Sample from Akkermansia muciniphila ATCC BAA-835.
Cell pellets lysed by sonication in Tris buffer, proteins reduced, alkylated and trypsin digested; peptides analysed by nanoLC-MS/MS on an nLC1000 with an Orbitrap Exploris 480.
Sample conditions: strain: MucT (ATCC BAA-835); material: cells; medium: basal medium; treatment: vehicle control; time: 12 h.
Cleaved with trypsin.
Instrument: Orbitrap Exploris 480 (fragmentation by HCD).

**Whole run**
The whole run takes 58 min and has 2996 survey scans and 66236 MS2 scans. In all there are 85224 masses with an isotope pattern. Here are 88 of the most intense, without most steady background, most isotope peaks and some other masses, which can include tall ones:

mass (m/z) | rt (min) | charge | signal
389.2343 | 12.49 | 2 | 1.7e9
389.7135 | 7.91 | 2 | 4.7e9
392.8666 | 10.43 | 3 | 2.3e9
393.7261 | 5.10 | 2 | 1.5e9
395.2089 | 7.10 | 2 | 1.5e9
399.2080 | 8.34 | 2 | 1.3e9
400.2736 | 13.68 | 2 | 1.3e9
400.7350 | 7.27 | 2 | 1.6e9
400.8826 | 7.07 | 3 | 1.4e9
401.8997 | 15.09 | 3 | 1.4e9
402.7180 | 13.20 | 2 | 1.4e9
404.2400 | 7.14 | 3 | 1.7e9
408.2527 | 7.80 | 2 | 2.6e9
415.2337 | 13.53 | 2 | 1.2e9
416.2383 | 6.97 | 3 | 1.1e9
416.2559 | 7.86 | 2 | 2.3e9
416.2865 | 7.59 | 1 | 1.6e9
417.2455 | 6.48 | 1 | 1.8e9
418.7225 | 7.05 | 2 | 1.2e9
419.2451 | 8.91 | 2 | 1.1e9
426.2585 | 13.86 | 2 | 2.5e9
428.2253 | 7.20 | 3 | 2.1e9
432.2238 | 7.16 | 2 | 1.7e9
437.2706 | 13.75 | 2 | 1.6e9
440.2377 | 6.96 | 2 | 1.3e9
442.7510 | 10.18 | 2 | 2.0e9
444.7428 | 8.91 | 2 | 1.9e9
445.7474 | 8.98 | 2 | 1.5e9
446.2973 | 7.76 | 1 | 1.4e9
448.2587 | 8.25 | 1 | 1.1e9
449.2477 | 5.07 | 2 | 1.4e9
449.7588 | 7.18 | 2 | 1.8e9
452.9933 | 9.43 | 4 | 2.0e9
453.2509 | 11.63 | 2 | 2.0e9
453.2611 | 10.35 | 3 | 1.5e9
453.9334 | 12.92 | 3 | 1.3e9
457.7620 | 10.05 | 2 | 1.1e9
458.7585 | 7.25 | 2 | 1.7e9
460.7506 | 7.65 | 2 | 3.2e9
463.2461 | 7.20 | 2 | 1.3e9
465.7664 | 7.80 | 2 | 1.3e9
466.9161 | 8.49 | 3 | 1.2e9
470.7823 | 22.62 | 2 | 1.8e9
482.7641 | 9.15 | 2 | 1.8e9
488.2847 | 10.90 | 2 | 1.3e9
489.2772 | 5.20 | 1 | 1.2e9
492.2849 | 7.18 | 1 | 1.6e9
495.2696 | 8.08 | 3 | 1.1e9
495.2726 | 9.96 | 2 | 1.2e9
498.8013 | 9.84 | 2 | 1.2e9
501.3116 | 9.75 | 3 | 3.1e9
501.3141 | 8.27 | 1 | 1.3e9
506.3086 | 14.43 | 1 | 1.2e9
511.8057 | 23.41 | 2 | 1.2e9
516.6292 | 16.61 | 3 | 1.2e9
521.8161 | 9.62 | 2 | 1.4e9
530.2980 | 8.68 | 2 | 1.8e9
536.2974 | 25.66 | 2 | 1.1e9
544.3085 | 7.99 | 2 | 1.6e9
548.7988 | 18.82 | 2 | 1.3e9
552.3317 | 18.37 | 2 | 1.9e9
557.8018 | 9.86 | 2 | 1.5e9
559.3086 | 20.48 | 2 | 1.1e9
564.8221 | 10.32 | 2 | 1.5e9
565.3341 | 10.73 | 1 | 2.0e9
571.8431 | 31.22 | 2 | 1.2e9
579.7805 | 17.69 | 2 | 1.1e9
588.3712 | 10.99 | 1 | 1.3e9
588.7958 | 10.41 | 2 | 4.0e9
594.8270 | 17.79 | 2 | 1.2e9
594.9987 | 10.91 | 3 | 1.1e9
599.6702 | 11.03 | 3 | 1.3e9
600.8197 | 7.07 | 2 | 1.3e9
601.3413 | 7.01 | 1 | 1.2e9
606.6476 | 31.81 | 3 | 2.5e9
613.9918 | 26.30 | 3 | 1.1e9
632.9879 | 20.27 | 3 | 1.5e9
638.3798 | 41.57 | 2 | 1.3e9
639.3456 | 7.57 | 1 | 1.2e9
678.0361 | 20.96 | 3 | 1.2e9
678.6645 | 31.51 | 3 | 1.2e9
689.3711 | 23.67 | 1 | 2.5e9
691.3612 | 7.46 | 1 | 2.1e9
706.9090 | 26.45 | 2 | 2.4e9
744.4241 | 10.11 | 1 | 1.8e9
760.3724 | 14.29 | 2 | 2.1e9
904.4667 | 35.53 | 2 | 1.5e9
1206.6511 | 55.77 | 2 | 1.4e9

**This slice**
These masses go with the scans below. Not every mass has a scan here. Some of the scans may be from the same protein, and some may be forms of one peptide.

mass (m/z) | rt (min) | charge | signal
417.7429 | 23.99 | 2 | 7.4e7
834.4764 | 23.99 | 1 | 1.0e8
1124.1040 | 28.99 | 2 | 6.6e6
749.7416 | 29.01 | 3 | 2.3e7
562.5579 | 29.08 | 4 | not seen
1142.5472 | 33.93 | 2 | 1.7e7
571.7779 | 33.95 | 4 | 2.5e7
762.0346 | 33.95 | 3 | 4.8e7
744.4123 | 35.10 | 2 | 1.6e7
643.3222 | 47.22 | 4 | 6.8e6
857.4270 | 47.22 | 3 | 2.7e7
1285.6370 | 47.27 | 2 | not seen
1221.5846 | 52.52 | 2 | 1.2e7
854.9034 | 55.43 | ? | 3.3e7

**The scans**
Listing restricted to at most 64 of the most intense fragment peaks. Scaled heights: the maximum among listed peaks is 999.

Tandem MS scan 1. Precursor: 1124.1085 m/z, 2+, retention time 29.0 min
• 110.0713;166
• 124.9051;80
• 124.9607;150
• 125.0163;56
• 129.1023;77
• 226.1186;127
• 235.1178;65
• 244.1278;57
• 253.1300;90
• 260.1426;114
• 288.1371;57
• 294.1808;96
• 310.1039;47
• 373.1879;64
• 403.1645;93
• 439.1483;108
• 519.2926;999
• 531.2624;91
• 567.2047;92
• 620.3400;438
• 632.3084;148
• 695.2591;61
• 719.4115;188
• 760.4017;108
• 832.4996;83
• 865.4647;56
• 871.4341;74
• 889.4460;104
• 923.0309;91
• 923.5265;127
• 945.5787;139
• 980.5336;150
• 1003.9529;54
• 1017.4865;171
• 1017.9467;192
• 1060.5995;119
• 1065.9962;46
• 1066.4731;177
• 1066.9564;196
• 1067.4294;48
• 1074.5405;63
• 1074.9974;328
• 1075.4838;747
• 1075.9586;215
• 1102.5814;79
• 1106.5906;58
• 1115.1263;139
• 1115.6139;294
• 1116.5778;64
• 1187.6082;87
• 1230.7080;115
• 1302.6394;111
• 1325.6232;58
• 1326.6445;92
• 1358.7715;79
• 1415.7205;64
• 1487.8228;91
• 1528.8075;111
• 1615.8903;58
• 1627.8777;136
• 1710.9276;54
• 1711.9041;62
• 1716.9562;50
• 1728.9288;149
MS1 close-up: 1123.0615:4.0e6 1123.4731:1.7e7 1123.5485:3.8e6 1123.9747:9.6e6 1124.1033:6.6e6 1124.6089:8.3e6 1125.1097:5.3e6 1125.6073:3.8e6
ID: C[+71.0371]IDKTKEQGIDLIVTPQFK
Match confidence: 75%
Source protein: beta-N-acetylhexosaminidase (Amuc_1032, B2UQX3), if the peptide is right
Peak annotations:
• 110.0713;166 none
• 124.9051;80 none
• 124.9607;150 none
• 125.0163;56 none
• 129.1023;77 y1-H2O
• 226.1186;127 internal PQ
• 235.1178;65 none
• 244.1278;57 internal DK
• 253.1300;90 none
• 260.1426;114 a2
• 288.1371;57 b2
• 294.1808;96 y2
• 310.1039;47 none
• 373.1879;64 internal PQF
• 403.1645;93 b3
• 439.1483;108 none
• 519.2926;999 y4
• 531.2624;91 b4
• 567.2047;92 none
• 620.3400;438 y5
• 632.3084;148 b5
• 695.2591;61 none
• 719.4115;188 y6
• 760.4017;108 b6
• 832.4996;83 y7
• 865.4647;56 none
• 871.4341;74 b7-H2O
• 889.4460;104 b7
• 923.0309;91 y16(2+)
• 923.5265;127 y16(2+)+i
• 945.5787;139 y8
• 980.5336;150 y17(2+)
• 1003.9529;54 none
• 1017.4865;171 none
• 1017.9467;192 none
• 1060.5995;119 y9
• 1065.9962;46 none
• 1066.4731;177 none
• 1066.9564;196 none
• 1067.4294;48 none
• 1074.5405;63 b9
• 1074.9974;328 none
• 1075.4838;747 none
• 1075.9586;215 none
• 1102.5814;79 none
• 1106.5906;58 none
• 1115.1263;139 none
• 1115.6139;294 none
• 1116.5778;64 none
• 1187.6082;87 b10
• 1230.7080;115 y11
• 1302.6394;111 b11
• 1325.6232;58 none
• 1326.6445;92 none
• 1358.7715;79 y12
• 1415.7205;64 b12
• 1487.8228;91 y13
• 1528.8075;111 b13
• 1615.8903;58 y14
• 1627.8777;136 b14
• 1710.9276;54 b15-H2O
• 1711.9041;62 b15-NH3
• 1716.9562;50 y15
• 1728.9288;149 b15

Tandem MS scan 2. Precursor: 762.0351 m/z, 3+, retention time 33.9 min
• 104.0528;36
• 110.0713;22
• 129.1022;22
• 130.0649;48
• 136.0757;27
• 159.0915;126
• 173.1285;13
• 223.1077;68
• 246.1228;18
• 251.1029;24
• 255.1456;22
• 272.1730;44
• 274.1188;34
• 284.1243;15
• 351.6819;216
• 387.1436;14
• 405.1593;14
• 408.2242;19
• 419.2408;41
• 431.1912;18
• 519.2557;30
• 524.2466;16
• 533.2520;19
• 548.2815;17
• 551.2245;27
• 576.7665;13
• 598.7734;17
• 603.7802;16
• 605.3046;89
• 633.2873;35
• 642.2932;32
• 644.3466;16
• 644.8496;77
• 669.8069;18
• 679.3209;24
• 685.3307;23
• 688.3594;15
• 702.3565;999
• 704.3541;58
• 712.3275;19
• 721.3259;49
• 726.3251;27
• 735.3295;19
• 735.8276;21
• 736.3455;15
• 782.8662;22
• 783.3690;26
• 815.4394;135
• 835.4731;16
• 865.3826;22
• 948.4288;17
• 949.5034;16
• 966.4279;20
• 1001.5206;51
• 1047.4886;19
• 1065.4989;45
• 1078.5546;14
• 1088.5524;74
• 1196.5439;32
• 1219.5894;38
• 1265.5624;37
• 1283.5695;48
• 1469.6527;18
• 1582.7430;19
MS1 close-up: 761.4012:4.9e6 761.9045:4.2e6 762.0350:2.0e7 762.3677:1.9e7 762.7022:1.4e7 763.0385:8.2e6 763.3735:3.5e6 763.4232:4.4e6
ID: SYYHKGETVMSWLPGEFPR
Match confidence: 99%
Source protein: beta-N-acetylhexosaminidase (Amuc_1032, B2UQX3)
Peak annotations:
• 104.0528;36 imm. M
• 110.0713;22 imm. H
• 129.1022;22 none
• 130.0649;48 none
• 136.0757;27 imm. Y
• 159.0915;126 imm. W
• 173.1285;13 none
• 223.1077;68 a2
• 246.1228;18 internal SW-CO
• 251.1029;24 b2
• 255.1456;22 y2-NH3
• 272.1730;44 y2
• 274.1188;34 internal SW
• 284.1243;15 internal PGE
• 351.6819;216 y6(2+)
• 387.1436;14 none
• 405.1593;14 internal MSW
• 408.2242;19 y7(2+)
• 419.2408;41 y3
• 431.1912;18 internal PGEF
• 519.2557;30 none
• 524.2466;16 b9-H2O(2+)
• 533.2520;19 b9(2+)
• 548.2815;17 y4
• 551.2245;27 b4
• 576.7665;13 none
• 598.7734;17 b10(2+)
• 603.7802;16 none
• 605.3046;89 y5
• 633.2873;35 b11-H2O(2+)
• 642.2932;32 b11(2+)
• 644.3466;16 none
• 644.8496;77 none
• 669.8069;18 none
• 679.3209;24 b5
• 685.3307;23 y6-NH3
• 688.3594;15 none
• 702.3565;999 y6
• 704.3541;58 none
• 712.3275;19 none
• 721.3259;49 none
• 726.3251;27 b12-H2O(2+)
• 735.3295;19 b12(2+)
• 735.8276;21 b12(2+)+i
• 736.3455;15 b6
• 782.8662;22 b13-H2O(2+)
• 783.3690;26 b13-H2O(2+)+i
• 815.4394;135 y7
• 835.4731;16 none
• 865.3826;22 b7
• 948.4288;17 b8-H2O
• 949.5034;16 none
• 966.4279;20 b8
• 1001.5206;51 y8
• 1047.4886;19 b9-H2O
• 1065.4989;45 b9
• 1078.5546;14 none
• 1088.5524;74 y9
• 1196.5439;32 b10
• 1219.5894;38 y10
• 1265.5624;37 b11-H2O
• 1283.5695;48 b11
• 1469.6527;18 b12
• 1582.7430;19 b13

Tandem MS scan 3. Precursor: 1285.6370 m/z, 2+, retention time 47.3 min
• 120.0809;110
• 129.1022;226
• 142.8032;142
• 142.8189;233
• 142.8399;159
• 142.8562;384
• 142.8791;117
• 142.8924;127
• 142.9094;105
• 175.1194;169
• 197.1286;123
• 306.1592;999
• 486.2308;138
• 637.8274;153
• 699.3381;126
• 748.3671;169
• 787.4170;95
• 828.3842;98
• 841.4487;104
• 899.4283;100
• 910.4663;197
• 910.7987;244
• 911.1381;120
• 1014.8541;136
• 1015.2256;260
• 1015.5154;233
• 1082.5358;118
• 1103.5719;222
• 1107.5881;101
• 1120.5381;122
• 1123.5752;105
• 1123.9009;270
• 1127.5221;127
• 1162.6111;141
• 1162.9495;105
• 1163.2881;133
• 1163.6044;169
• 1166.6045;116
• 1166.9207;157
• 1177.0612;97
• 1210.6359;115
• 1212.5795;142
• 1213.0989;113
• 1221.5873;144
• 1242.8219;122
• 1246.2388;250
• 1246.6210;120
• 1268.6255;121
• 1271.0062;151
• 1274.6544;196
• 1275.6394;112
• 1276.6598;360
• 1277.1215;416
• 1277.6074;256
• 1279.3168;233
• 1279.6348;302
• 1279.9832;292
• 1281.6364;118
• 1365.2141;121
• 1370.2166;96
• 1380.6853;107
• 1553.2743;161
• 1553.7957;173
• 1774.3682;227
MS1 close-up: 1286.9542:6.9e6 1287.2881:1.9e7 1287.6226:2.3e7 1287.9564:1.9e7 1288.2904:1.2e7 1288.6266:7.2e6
ID: KGQGDNVEAQMSDFTKSLTAMLAK
Match confidence: 90%
Source protein: beta-N-acetylhexosaminidase (Amuc_1032, B2UQX3)
Peak annotations:
• 120.0809;110 imm. F
• 129.1022;226 y1-H2O
• 142.8032;142 none
• 142.8189;233 none
• 142.8399;159 none
• 142.8562;384 none
• 142.8791;117 none
• 142.8924;127 none
• 142.9094;105 none
• 175.1194;169 none
• 197.1286;123 none
• 306.1592;999 none
• 486.2308;138 b5
• 637.8274;153 none
• 699.3381;126 b7
• 748.3671;169 none
• 787.4170;95 none
• 828.3842;98 b8
• 841.4487;104 none
• 899.4283;100 b9
• 910.4663;197 none
• 910.7987;244 none
• 911.1381;120 none
• 1014.8541;136 none
• 1015.2256;260 none
• 1015.5154;233 none
• 1082.5358;118 none
• 1103.5719;222 none
• 1107.5881;101 none
• 1120.5381;122 none
• 1123.5752;105 none
• 1123.9009;270 none
• 1127.5221;127 none
• 1162.6111;141 none
• 1162.9495;105 none
• 1163.2881;133 none
• 1163.6044;169 none
• 1166.6045;116 none
• 1166.9207;157 none
• 1177.0612;97 b22(2+)
• 1210.6359;115 none
• 1212.5795;142 b23(2+)
• 1213.0989;113 none
• 1221.5873;144 y23(2+)
• 1242.8219;122 none
• 1246.2388;250 none
• 1246.6210;120 none
• 1268.6255;121 none
• 1271.0062;151 none
• 1274.6544;196 none
• 1275.6394;112 none
• 1276.6598;360 none
• 1277.1215;416 p-NH3(2+)
• 1277.6074;256 none
• 1279.3168;233 none
• 1279.6348;302 none
• 1279.9832;292 none
• 1281.6364;118 none
• 1365.2141;121 none
• 1370.2166;96 none
• 1380.6853;107 none
• 1553.2743;161 none
• 1553.7957;173 none
• 1774.3682;227 none

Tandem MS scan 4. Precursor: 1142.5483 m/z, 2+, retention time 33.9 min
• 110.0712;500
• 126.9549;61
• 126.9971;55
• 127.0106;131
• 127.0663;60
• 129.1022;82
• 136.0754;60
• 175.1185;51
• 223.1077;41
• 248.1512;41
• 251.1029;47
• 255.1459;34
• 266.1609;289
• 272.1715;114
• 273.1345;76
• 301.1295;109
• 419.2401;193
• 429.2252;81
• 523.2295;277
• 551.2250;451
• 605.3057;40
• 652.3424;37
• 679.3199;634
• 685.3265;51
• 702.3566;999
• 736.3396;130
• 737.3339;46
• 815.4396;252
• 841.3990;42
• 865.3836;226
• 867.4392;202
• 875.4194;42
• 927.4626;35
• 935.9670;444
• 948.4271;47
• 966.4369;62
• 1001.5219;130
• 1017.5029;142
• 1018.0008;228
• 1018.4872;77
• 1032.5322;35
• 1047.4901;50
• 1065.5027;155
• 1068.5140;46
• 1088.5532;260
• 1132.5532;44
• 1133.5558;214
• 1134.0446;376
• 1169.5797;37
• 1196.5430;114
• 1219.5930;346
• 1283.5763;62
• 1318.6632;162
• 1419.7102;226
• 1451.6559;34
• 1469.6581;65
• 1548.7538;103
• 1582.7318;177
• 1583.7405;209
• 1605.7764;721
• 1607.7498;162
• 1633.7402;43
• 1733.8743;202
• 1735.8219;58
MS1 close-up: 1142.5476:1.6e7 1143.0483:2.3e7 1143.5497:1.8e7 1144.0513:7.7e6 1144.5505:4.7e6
Same neutral mass as scan 2, in a different charge state and at about the same time. Recurring here: scan 2's y2, y3, y5, y6, y7, y8, y9 and y10.
ID: SYYHKGETVMSWLPGEFPR
Match confidence: 99%
Source protein: beta-N-acetylhexosaminidase (Amuc_1032, B2UQX3)
Peak annotations:
• 110.0712;500 imm. H
• 126.9549;61 none
• 126.9971;55 none
• 127.0106;131 none
• 127.0663;60 none
• 129.1022;82 none
• 136.0754;60 imm. Y
• 175.1185;51 y1
• 223.1077;41 a2
• 248.1512;41 none
• 251.1029;47 b2
• 255.1459;34 y2-NH3
• 266.1609;289 internal HK
• 272.1715;114 y2
• 273.1345;76 internal YH-CO
• 301.1295;109 internal YH
• 419.2401;193 y3
• 429.2252;81 internal YHK
• 523.2295;277 a4
• 551.2250;451 b4
• 605.3057;40 y5
• 652.3424;37 none
• 679.3199;634 b5
• 685.3265;51 y6-NH3
• 702.3566;999 y6
• 736.3396;130 b6
• 737.3339;46 none
• 815.4396;252 y7
• 841.3990;42 none
• 865.3836;226 b7
• 867.4392;202 y15(2+)
• 875.4194;42 none
• 927.4626;35 y16-NH3(2+)
• 935.9670;444 y16(2+)
• 948.4271;47 b8-H2O
• 966.4369;62 b8
• 1001.5219;130 y8
• 1017.5029;142 y17(2+)
• 1018.0008;228 y17(2+)+i
• 1018.4872;77 none
• 1032.5322;35 none
• 1047.4901;50 b9-H2O
• 1065.5027;155 b9
• 1068.5140;46 none
• 1088.5532;260 y9
• 1132.5532;44 none
• 1133.5558;214 none
• 1134.0446;376 p-NH3(2+)
• 1169.5797;37 none
• 1196.5430;114 b10
• 1219.5930;346 y10
• 1283.5763;62 b11
• 1318.6632;162 y11
• 1419.7102;226 y12
• 1451.6559;34 none
• 1469.6581;65 b12
• 1548.7538;103 y13
• 1582.7318;177 b13
• 1583.7405;209 b13+i
• 1605.7764;721 y14
• 1607.7498;162 none
• 1633.7402;43 none
• 1733.8743;202 y15
• 1735.8219;58 none

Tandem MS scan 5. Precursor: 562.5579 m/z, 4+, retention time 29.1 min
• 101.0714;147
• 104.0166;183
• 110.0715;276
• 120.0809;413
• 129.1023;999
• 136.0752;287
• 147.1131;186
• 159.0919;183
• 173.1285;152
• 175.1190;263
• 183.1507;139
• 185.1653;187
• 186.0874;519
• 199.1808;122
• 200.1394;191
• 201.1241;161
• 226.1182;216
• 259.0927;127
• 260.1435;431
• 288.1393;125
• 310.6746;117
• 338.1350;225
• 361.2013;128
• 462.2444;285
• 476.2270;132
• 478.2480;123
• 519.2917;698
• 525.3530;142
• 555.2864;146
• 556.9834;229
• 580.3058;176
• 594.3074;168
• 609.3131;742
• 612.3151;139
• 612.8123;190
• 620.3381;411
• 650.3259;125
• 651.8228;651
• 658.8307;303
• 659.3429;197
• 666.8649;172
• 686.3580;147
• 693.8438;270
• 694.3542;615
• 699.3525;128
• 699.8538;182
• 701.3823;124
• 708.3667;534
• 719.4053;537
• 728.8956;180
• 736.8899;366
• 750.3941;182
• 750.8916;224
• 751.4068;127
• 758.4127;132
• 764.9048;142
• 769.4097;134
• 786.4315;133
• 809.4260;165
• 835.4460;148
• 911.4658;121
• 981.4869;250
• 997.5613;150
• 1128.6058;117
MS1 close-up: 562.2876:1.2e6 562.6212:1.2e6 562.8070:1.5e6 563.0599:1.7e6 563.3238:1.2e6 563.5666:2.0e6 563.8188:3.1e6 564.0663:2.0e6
ID: C[+71.0371]IDKTKEQGIDLIVTPQFK
Match confidence: 40%
Source protein: beta-N-acetylhexosaminidase (Amuc_1032, B2UQX3), if the peptide is right
Peak annotations:
• 101.0714;147 imm. Q
• 104.0166;183 none
• 110.0715;276 none
• 120.0809;413 imm. F
• 129.1023;999 y1-H2O
• 136.0752;287 none
• 147.1131;186 y1
• 159.0919;183 none
• 173.1285;152 none
• 175.1190;263 none
• 183.1507;139 none
• 185.1653;187 none
• 186.0874;519 none
• 199.1808;122 none
• 200.1394;191 none
• 201.1241;161 none
• 226.1182;216 none
• 259.0927;127 none
• 260.1435;431 a2
• 288.1393;125 b2
• 310.6746;117 y5(2+)
• 338.1350;225 none
• 361.2013;128 none
• 462.2444;285 none
• 476.2270;132 none
• 478.2480;123 none
• 519.2917;698 y4
• 525.3530;142 none
• 555.2864;146 none
• 556.9834;229 none
• 580.3058;176 none
• 594.3074;168 b10(2+)
• 609.3131;742 none
• 612.3151;139 none
• 612.8123;190 none
• 620.3381;411 y5
• 650.3259;125 none
• 651.8228;651 b11(2+)
• 658.8307;303 none
• 659.3429;197 none
• 666.8649;172 none
• 686.3580;147 none
• 693.8438;270 none
• 694.3542;615 none
• 699.3525;128 b12-H2O(2+)
• 699.8538;182 b12-NH3(2+)
• 701.3823;124 none
• 708.3667;534 b12(2+)
• 719.4053;537 y6
• 728.8956;180 none
• 736.8899;366 none
• 750.3941;182 none
• 750.8916;224 none
• 751.4068;127 none
• 758.4127;132 none
• 764.9048;142 b13(2+)
• 769.4097;134 none
• 786.4315;133 none
• 809.4260;165 none
• 835.4460;148 none
• 911.4658;121 none
• 981.4869;250 none
• 997.5613;150 none
• 1128.6058;117 none

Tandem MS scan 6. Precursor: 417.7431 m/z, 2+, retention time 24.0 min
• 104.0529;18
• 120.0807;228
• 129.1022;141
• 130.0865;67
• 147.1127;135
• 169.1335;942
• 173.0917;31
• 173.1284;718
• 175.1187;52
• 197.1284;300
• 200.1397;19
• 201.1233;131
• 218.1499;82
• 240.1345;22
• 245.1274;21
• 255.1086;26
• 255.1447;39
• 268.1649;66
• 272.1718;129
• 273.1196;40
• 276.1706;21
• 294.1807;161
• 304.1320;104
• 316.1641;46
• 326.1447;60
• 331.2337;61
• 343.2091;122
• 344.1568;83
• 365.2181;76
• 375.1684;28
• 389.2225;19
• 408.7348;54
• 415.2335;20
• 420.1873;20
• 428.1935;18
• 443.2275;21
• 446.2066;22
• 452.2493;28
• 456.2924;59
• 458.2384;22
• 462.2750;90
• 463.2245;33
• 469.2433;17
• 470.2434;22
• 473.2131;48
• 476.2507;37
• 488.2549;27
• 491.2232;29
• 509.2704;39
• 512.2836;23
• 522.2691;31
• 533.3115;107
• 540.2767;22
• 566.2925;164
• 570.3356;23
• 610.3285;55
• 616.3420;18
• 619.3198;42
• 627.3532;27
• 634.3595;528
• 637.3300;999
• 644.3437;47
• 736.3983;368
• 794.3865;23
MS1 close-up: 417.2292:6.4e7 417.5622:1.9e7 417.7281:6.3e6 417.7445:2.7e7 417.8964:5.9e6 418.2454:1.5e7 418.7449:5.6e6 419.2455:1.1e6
ID: SLTAMLAK
Match confidence: 99%
Source protein: beta-N-acetylhexosaminidase (Amuc_1032, B2UQX3)
Peak annotations:
• 104.0529;18 imm. M
• 120.0807;228 none
• 129.1022;141 y1-H2O
• 130.0865;67 y1-NH3
• 147.1127;135 y1
• 169.1335;942 none
• 173.0917;31 none
• 173.1284;718 a2
• 175.1187;52 none
• 197.1284;300 none
• 200.1397;19 y2-H2O
• 201.1233;131 b2
• 218.1499;82 y2
• 240.1345;22 none
• 245.1274;21 none
• 255.1086;26 none
• 255.1447;39 none
• 268.1649;66 none
• 272.1718;129 none
• 273.1196;40 none
• 276.1706;21 none
• 294.1807;161 none
• 304.1320;104 internal TAM
• 316.1641;46 none
• 326.1447;60 none
• 331.2337;61 y3
• 343.2091;122 none
• 344.1568;83 none
• 365.2181;76 y7-H2O(2+)
• 375.1684;28 none
• 389.2225;19 none
• 408.7348;54 p-H2O(2+)
• 415.2335;20 none
• 420.1873;20 none
• 428.1935;18 none
• 443.2275;21 none
• 446.2066;22 none
• 452.2493;28 none
• 456.2924;59 none
• 458.2384;22 none
• 462.2750;90 y4
• 463.2245;33 none
• 469.2433;17 none
• 470.2434;22 none
• 473.2131;48 none
• 476.2507;37 none
• 488.2549;27 none
• 491.2232;29 none
• 509.2704;39 none
• 512.2836;23 none
• 522.2691;31 none
• 533.3115;107 y5
• 540.2767;22 none
• 566.2925;164 none
• 570.3356;23 none
• 610.3285;55 none
• 616.3420;18 none
• 619.3198;42 none
• 627.3532;27 none
• 634.3595;528 y6
• 637.3300;999 none
• 644.3437;47 none
• 736.3983;368 none
• 794.3865;23 none
Probably mixed in: KYPSFGNLAPR, charge 3, m/z 417.23; its peaks: y1 175.1187, y2 272.1718, y3 343.2091, y4 456.2924, b4 476.2507, y5 570.3356, y6 627.3532, b7 794.3865

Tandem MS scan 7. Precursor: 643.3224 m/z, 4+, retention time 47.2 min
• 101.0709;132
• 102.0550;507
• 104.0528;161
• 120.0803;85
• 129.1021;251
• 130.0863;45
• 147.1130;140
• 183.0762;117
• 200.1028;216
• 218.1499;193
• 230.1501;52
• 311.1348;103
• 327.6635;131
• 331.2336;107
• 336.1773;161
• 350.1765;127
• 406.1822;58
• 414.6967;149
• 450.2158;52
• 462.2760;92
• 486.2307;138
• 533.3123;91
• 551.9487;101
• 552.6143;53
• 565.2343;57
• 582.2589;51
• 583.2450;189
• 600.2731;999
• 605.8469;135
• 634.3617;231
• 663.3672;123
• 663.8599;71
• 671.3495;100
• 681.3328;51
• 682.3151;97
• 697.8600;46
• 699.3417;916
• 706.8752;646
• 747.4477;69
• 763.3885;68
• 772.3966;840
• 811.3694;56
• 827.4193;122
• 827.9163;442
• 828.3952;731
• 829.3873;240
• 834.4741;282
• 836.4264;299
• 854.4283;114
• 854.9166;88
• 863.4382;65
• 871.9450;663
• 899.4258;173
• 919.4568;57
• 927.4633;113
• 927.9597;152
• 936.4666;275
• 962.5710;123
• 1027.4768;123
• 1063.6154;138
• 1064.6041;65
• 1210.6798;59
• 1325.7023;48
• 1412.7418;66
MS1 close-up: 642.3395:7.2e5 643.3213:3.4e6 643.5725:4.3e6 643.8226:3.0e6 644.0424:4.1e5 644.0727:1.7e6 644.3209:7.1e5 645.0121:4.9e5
The same neutral mass as scan 3, in a different charge state and at about the same time. Shared peaks include scan 3's b5, b7, b8 and b9.
ID: KGQGDNVEAQMSDFTKSLTAMLAK
Match confidence: 99%
Source protein: beta-N-acetylhexosaminidase (Amuc_1032, B2UQX3)
Peak annotations:
• 101.0709;132 imm. Q
• 102.0550;507 imm. E
• 104.0528;161 imm. M
• 120.0803;85 imm. F
• 129.1021;251 y1-H2O
• 130.0863;45 y1-NH3
• 147.1130;140 y1
• 183.0762;117 none
• 200.1028;216 internal AQ
• 218.1499;193 y2
• 230.1501;52 internal TK
• 311.1348;103 none
• 327.6635;131 none
• 331.2336;107 y3
• 336.1773;161 none
• 350.1765;127 b7(2+)
• 406.1822;58 b8-NH3(2+)
• 414.6967;149 b8(2+)
• 450.2158;52 b9(2+)
• 462.2760;92 y4
• 486.2307;138 b5
• 533.3123;91 y5
• 551.9487;101 none
• 552.6143;53 none
• 565.2343;57 none
• 582.2589;51 b6-H2O
• 583.2450;189 b6-NH3
• 600.2731;999 b6
• 605.8469;135 y11(2+)
• 634.3617;231 y6
• 663.3672;123 y12(2+)
• 663.8599;71 none
• 671.3495;100 a7
• 681.3328;51 b7-H2O
• 682.3151;97 b7-NH3
• 697.8600;46 none
• 699.3417;916 b7
• 706.8752;646 y13(2+)
• 747.4477;69 y7
• 763.3885;68 y14-H2O(2+)
• 772.3966;840 y14(2+)
• 811.3694;56 b8-NH3
• 827.4193;122 y15-H2O(2+)
• 827.9163;442 y15-NH3(2+)
• 828.3952;731 b8
• 829.3873;240 none
• 834.4741;282 y8
• 836.4264;299 y15(2+)
• 854.4283;114 none
• 854.9166;88 none
• 863.4382;65 y16-NH3(2+)
• 871.9450;663 y16(2+)
• 899.4258;173 b9
• 919.4568;57 none
• 927.4633;113 y17-H2O(2+)
• 927.9597;152 y17-NH3(2+)
• 936.4666;275 y17(2+)
• 962.5710;123 y9
• 1027.4768;123 b10
• 1063.6154;138 y10
• 1064.6041;65 none
• 1210.6798;59 y11
• 1325.7023;48 y12
• 1412.7418;66 y13

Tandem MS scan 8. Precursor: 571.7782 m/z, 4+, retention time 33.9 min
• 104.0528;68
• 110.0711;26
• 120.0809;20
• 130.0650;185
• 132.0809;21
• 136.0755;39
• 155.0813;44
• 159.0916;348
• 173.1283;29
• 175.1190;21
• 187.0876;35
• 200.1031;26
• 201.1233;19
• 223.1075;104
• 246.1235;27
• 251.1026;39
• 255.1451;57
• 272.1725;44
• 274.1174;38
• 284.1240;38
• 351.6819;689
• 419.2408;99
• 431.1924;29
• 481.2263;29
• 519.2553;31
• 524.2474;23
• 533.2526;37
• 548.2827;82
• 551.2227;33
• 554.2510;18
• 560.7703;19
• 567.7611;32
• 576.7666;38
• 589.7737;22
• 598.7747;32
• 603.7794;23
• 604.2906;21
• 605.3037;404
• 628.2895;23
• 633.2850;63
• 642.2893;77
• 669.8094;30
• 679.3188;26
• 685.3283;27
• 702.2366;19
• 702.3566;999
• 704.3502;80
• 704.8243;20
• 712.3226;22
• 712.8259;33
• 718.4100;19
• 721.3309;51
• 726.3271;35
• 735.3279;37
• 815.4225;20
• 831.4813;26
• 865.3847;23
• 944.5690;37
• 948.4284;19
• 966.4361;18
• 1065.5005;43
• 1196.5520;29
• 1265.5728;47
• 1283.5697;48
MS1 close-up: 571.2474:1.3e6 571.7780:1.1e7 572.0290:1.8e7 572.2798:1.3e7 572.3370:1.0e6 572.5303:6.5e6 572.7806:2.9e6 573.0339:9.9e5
The same neutral mass as scan 2, at another charge and at about the same time. The peaks in common include that scan's b11(2+), b12(2+), y2, y3, y4, y5, y6 and y6(2+).
ID: SYYHKGETVMSWLPGEFPR
Match confidence: 99%
Source protein: beta-N-acetylhexosaminidase (Amuc_1032, B2UQX3)
Peak annotations:
• 104.0528;68 imm. M
• 110.0711;26 imm. H
• 120.0809;20 imm. F
• 130.0650;185 none
• 132.0809;21 none
• 136.0755;39 imm. Y
• 155.0813;44 internal PG
• 159.0916;348 imm. W
• 173.1283;29 internal TV-CO
• 175.1190;21 y1
• 187.0876;35 none
• 200.1031;26 none
• 201.1233;19 internal TV
• 223.1075;104 a2
• 246.1235;27 internal SW-CO
• 251.1026;39 b2
• 255.1451;57 y2-NH3
• 272.1725;44 y2
• 274.1174;38 internal SW
• 284.1240;38 internal PGE
• 351.6819;689 y6(2+)
• 419.2408;99 y3
• 431.1924;29 internal PGEF
• 481.2263;29 none
• 519.2553;31 none
• 524.2474;23 b9-H2O(2+)
• 533.2526;37 b9(2+)
• 548.2827;82 y4
• 551.2227;33 b4
• 554.2510;18 none
• 560.7703;19 none
• 567.7611;32 none
• 576.7666;38 none
• 589.7737;22 b10-H2O(2+)
• 598.7747;32 b10(2+)
• 603.7794;23 none
• 604.2906;21 none
• 605.3037;404 y5
• 628.2895;23 none
• 633.2850;63 b11-H2O(2+)
• 642.2893;77 b11(2+)
• 669.8094;30 none
• 679.3188;26 b5
• 685.3283;27 y6-NH3
• 702.2366;19 none
• 702.3566;999 y6
• 704.3502;80 none
• 704.8243;20 none
• 712.3226;22 none
• 712.8259;33 none
• 718.4100;19 none
• 721.3309;51 none
• 726.3271;35 b12-H2O(2+)
• 735.3279;37 b12(2+)
• 815.4225;20 none
• 831.4813;26 none
• 865.3847;23 b7
• 944.5690;37 none
• 948.4284;19 b8-H2O
• 966.4361;18 b8
• 1065.5005;43 b9
• 1196.5520;29 b10
• 1265.5728;47 b11-H2O
• 1283.5697;48 b11

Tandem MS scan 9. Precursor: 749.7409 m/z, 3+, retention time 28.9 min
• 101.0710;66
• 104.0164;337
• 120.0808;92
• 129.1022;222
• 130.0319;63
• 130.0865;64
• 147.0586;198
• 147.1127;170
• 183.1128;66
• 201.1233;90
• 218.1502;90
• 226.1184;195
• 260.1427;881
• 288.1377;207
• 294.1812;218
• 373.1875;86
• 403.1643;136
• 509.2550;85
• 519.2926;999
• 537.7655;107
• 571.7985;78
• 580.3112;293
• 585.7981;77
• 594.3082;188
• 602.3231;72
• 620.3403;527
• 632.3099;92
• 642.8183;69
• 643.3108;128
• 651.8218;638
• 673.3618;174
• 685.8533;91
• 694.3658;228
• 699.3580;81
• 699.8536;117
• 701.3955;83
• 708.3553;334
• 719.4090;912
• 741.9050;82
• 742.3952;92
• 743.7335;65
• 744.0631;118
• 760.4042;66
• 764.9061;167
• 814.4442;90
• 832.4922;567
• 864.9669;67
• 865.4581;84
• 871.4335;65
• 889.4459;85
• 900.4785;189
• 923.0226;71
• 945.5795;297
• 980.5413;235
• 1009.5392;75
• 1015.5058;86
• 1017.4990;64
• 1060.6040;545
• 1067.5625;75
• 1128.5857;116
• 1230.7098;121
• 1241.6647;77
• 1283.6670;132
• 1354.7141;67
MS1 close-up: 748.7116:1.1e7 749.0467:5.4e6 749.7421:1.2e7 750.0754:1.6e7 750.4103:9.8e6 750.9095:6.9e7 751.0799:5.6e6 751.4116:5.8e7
ID: C[+71.0371]IDKTKEQGIDLIVTPQFK
Match confidence: 70%
Source protein: beta-N-acetylhexosaminidase (Amuc_1032, B2UQX3), if the peptide is right
Peak annotations:
• 101.0710;66 imm. Q
• 104.0164;337 none
• 120.0808;92 imm. F
• 129.1022;222 y1-H2O
• 130.0319;63 none
• 130.0865;64 y1-NH3
• 147.0586;198 a1
• 147.1127;170 y1
• 183.1128;66 internal VT-H2O
• 201.1233;90 internal VT
• 218.1502;90 none
• 226.1184;195 internal PQ
• 260.1427;881 a2
• 288.1377;207 b2
• 294.1812;218 y2
• 373.1875;86 internal PQF
• 403.1643;136 b3
• 509.2550;85 b8(2+)
• 519.2926;999 y4
• 537.7655;107 b9(2+)
• 571.7985;78 none
• 580.3112;293 none
• 585.7981;77 b10-NH3(2+)
• 594.3082;188 b10(2+)
• 602.3231;72 none
• 620.3403;527 y5
• 632.3099;92 b5
• 642.8183;69 b11-H2O(2+)
• 643.3108;128 b11-NH3(2+)
• 651.8218;638 b11(2+)
• 673.3618;174 none
• 685.8533;91 none
• 694.3658;228 none
• 699.3580;81 b12-H2O(2+)
• 699.8536;117 b12-NH3(2+)
• 701.3955;83 y6-H2O
• 708.3553;334 none
• 719.4090;912 y6
• 741.9050;82 none
• 742.3952;92 b6-H2O
• 743.7335;65 p-H2O(3+)
• 744.0631;118 p-NH3(3+)
• 760.4042;66 b6
• 764.9061;167 b13(2+)
• 814.4442;90 b14(2+)
• 832.4922;567 y7
• 864.9669;67 b15(2+)
• 865.4581;84 none
• 871.4335;65 b7-H2O
• 889.4459;85 b7
• 900.4785;189 none
• 923.0226;71 y16(2+)
• 945.5795;297 y8
• 980.5413;235 y17(2+)
• 1009.5392;75 none
• 1015.5058;86 none
• 1017.4990;64 b8
• 1060.6040;545 y9
• 1067.5625;75 none
• 1128.5857;116 none
• 1230.7098;121 y11
• 1241.6647;77 none
• 1283.6670;132 none
• 1354.7141;67 none

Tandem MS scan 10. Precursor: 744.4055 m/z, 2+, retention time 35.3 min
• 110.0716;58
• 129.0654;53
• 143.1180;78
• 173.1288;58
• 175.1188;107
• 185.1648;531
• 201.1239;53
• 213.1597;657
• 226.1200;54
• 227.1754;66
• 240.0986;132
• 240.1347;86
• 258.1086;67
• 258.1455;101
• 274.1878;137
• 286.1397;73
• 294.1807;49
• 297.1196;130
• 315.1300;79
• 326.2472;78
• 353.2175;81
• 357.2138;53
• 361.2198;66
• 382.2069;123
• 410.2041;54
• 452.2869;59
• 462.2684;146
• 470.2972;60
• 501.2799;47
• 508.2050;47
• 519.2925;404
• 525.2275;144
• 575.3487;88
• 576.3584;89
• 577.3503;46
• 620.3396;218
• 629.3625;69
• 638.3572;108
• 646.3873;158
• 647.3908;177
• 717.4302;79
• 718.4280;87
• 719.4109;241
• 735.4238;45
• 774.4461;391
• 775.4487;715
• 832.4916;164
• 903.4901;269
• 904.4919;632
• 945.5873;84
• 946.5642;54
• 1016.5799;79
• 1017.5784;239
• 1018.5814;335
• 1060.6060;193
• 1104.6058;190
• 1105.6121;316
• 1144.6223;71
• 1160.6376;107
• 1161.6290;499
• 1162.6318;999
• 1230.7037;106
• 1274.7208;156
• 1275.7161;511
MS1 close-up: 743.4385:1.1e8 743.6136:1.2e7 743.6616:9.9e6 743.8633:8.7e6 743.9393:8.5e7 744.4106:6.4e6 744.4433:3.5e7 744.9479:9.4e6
ID: EQGIDLIVTPQFK
Match confidence: 90%
Source protein: beta-N-acetylhexosaminidase (Amuc_1032, B2UQX3)
Peak annotations:
• 110.0716;58 none
• 129.0654;53 none
• 143.1180;78 none
• 173.1288;58 none
• 175.1188;107 none
• 185.1648;531 none
• 201.1239;53 none
• 213.1597;657 none
• 226.1200;54 none
• 227.1754;66 none
• 240.0986;132 b2-H2O
• 240.1347;86 none
• 258.1086;67 b2
• 258.1455;101 none
• 274.1878;137 none
• 286.1397;73 none
• 294.1807;49 y2
• 297.1196;130 b3-H2O
• 315.1300;79 b3
• 326.2472;78 none
• 353.2175;81 none
• 357.2138;53 none
• 361.2198;66 none
• 382.2069;123 none
• 410.2041;54 b4-H2O
• 452.2869;59 none
• 462.2684;146 none
• 470.2972;60 none
• 501.2799;47 y4-H2O
• 508.2050;47 none
• 519.2925;404 y4
• 525.2275;144 b5-H2O
• 575.3487;88 none
• 576.3584;89 none
• 577.3503;46 none
• 620.3396;218 y5
• 629.3625;69 none
• 638.3572;108 none
• 646.3873;158 none
• 647.3908;177 none
• 717.4302;79 none
• 718.4280;87 none
• 719.4109;241 y6
• 735.4238;45 none
• 774.4461;391 none
• 775.4487;715 none
• 832.4916;164 y7
• 903.4901;269 none
• 904.4919;632 none
• 945.5873;84 none
• 946.5642;54 none
• 1016.5799;79 none
• 1017.5784;239 none
• 1018.5814;335 none
• 1060.6060;193 y9
• 1104.6058;190 none
• 1105.6121;316 none
• 1144.6223;71 none
• 1160.6376;107 none
• 1161.6290;499 none
• 1162.6318;999 none
• 1230.7037;106 y11
• 1274.7208;156 none
• 1275.7161;511 none
Probably mixed in: VLLGSLEGAAITSVR, charge 2, m/z 743.44; its peaks: y1 175.1188, b2 213.1597, y2 274.1878, y3 361.2198, y4 462.2684, b5 470.2972, y5 575.3487, y6 646.3873, y7 717.4302, y8 774.4461, y9 903.4901, y10 1016.5799

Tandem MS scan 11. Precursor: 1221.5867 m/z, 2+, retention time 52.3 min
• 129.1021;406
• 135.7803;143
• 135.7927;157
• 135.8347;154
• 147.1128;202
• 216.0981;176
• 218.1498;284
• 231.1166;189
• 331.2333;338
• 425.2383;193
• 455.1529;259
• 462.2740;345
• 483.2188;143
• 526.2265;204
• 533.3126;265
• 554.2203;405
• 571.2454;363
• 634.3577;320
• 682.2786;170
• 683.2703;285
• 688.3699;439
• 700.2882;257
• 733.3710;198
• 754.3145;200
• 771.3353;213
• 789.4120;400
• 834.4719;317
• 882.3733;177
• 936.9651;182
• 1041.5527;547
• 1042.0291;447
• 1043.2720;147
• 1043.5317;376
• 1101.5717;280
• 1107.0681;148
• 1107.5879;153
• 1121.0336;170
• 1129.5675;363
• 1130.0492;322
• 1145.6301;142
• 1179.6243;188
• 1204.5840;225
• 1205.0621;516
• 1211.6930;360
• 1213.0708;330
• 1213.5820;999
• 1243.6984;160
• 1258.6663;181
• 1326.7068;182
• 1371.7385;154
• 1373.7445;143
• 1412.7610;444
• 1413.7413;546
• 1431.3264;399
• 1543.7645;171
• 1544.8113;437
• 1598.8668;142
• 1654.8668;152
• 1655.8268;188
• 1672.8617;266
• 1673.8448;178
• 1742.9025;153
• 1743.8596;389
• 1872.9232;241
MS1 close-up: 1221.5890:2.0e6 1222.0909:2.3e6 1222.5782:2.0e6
Against scan 3, this peptide measures about 128.10 Da lighter. Shifted by that mass: scan 3's b7 to 571.2454 (b6 here), b8 to 700.2882 (b7 here), b9 to 771.3353 (b8 here).
ID: GQGDNVEAQMSDFTKSLTAMLAK
Match confidence: 99%
Source protein: beta-N-acetylhexosaminidase (Amuc_1032, B2UQX3)
Peak annotations:
• 129.1021;406 y1-H2O
• 135.7803;143 none
• 135.7927;157 none
• 135.8347;154 none
• 147.1128;202 y1
• 216.0981;176 none
• 218.1498;284 y2
• 231.1166;189 none
• 331.2333;338 y3
• 425.2383;193 none
• 455.1529;259 b5-NH3
• 462.2740;345 y4
• 483.2188;143 none
• 526.2265;204 none
• 533.3126;265 y5
• 554.2203;405 b6-NH3
• 571.2454;363 b6
• 634.3577;320 y6
• 682.2786;170 b7-H2O
• 683.2703;285 b7-NH3
• 688.3699;439 none
• 700.2882;257 b7
• 733.3710;198 none
• 754.3145;200 none
• 771.3353;213 b8
• 789.4120;400 none
• 834.4719;317 y8
• 882.3733;177 none
• 936.9651;182 none
• 1041.5527;547 none
• 1042.0291;447 none
• 1043.2720;147 none
• 1043.5317;376 none
• 1101.5717;280 none
• 1107.0681;148 none
• 1107.5879;153 none
• 1121.0336;170 none
• 1129.5675;363 none
• 1130.0492;322 none
• 1145.6301;142 none
• 1179.6243;188 none
• 1204.5840;225 none
• 1205.0621;516 none
• 1211.6930;360 none
• 1213.0708;330 p-NH3(2+)
• 1213.5820;999 none
• 1243.6984;160 none
• 1258.6663;181 none
• 1326.7068;182 none
• 1371.7385;154 none
• 1373.7445;143 none
• 1412.7610;444 y13
• 1413.7413;546 none
• 1431.3264;399 none
• 1543.7645;171 y14
• 1544.8113;437 none
• 1598.8668;142 none
• 1654.8668;152 none
• 1655.8268;188 none
• 1672.8617;266 none
• 1673.8448;178 none
• 1742.9025;153 y16
• 1743.8596;389 none
• 1872.9232;241 none

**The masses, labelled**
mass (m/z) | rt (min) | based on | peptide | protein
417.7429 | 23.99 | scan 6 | SLTAMLAK | beta-N-acetylhexosaminidase (B2UQX3)
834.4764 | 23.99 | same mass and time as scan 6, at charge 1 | SLTAMLAK | beta-N-acetylhexosaminidase (B2UQX3)
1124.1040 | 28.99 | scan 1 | C[+71.0371]IDKTKEQGIDLIVTPQFK (uncertain) | beta-N-acetylhexosaminidase (B2UQX3), if the peptide is right
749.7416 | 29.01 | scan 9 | C[+71.0371]IDKTKEQGIDLIVTPQFK (uncertain) | beta-N-acetylhexosaminidase (B2UQX3), if the peptide is right
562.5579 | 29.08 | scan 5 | C[+71.0371]IDKTKEQGIDLIVTPQFK (only a guess) | beta-N-acetylhexosaminidase (B2UQX3), if the peptide is right
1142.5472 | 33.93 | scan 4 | SYYHKGETVMSWLPGEFPR | beta-N-acetylhexosaminidase (B2UQX3)
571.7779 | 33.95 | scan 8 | SYYHKGETVMSWLPGEFPR | beta-N-acetylhexosaminidase (B2UQX3)
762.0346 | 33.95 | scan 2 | SYYHKGETVMSWLPGEFPR | beta-N-acetylhexosaminidase (B2UQX3)
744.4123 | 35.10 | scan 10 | EQGIDLIVTPQFK | beta-N-acetylhexosaminidase (B2UQX3)
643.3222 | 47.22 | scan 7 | KGQGDNVEAQMSDFTKSLTAMLAK | beta-N-acetylhexosaminidase (B2UQX3)
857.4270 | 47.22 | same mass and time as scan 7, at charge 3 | KGQGDNVEAQMSDFTKSLTAMLAK | beta-N-acetylhexosaminidase (B2UQX3)
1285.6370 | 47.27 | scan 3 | KGQGDNVEAQMSDFTKSLTAMLAK | beta-N-acetylhexosaminidase (B2UQX3)
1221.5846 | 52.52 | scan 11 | GQGDNVEAQMSDFTKSLTAMLAK | beta-N-acetylhexosaminidase (B2UQX3)
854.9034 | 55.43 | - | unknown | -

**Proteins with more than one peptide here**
- Scans 2, 3, 4, 6, 7, 8, 10 and 11: 5 peptides of beta-N-acetylhexosaminidase (Amuc_1032, B2UQX3). These scans cover residues 298-321, 335-353 and 360-372 of its 518 residues. Scans 1, 5 and 9 may belong here too.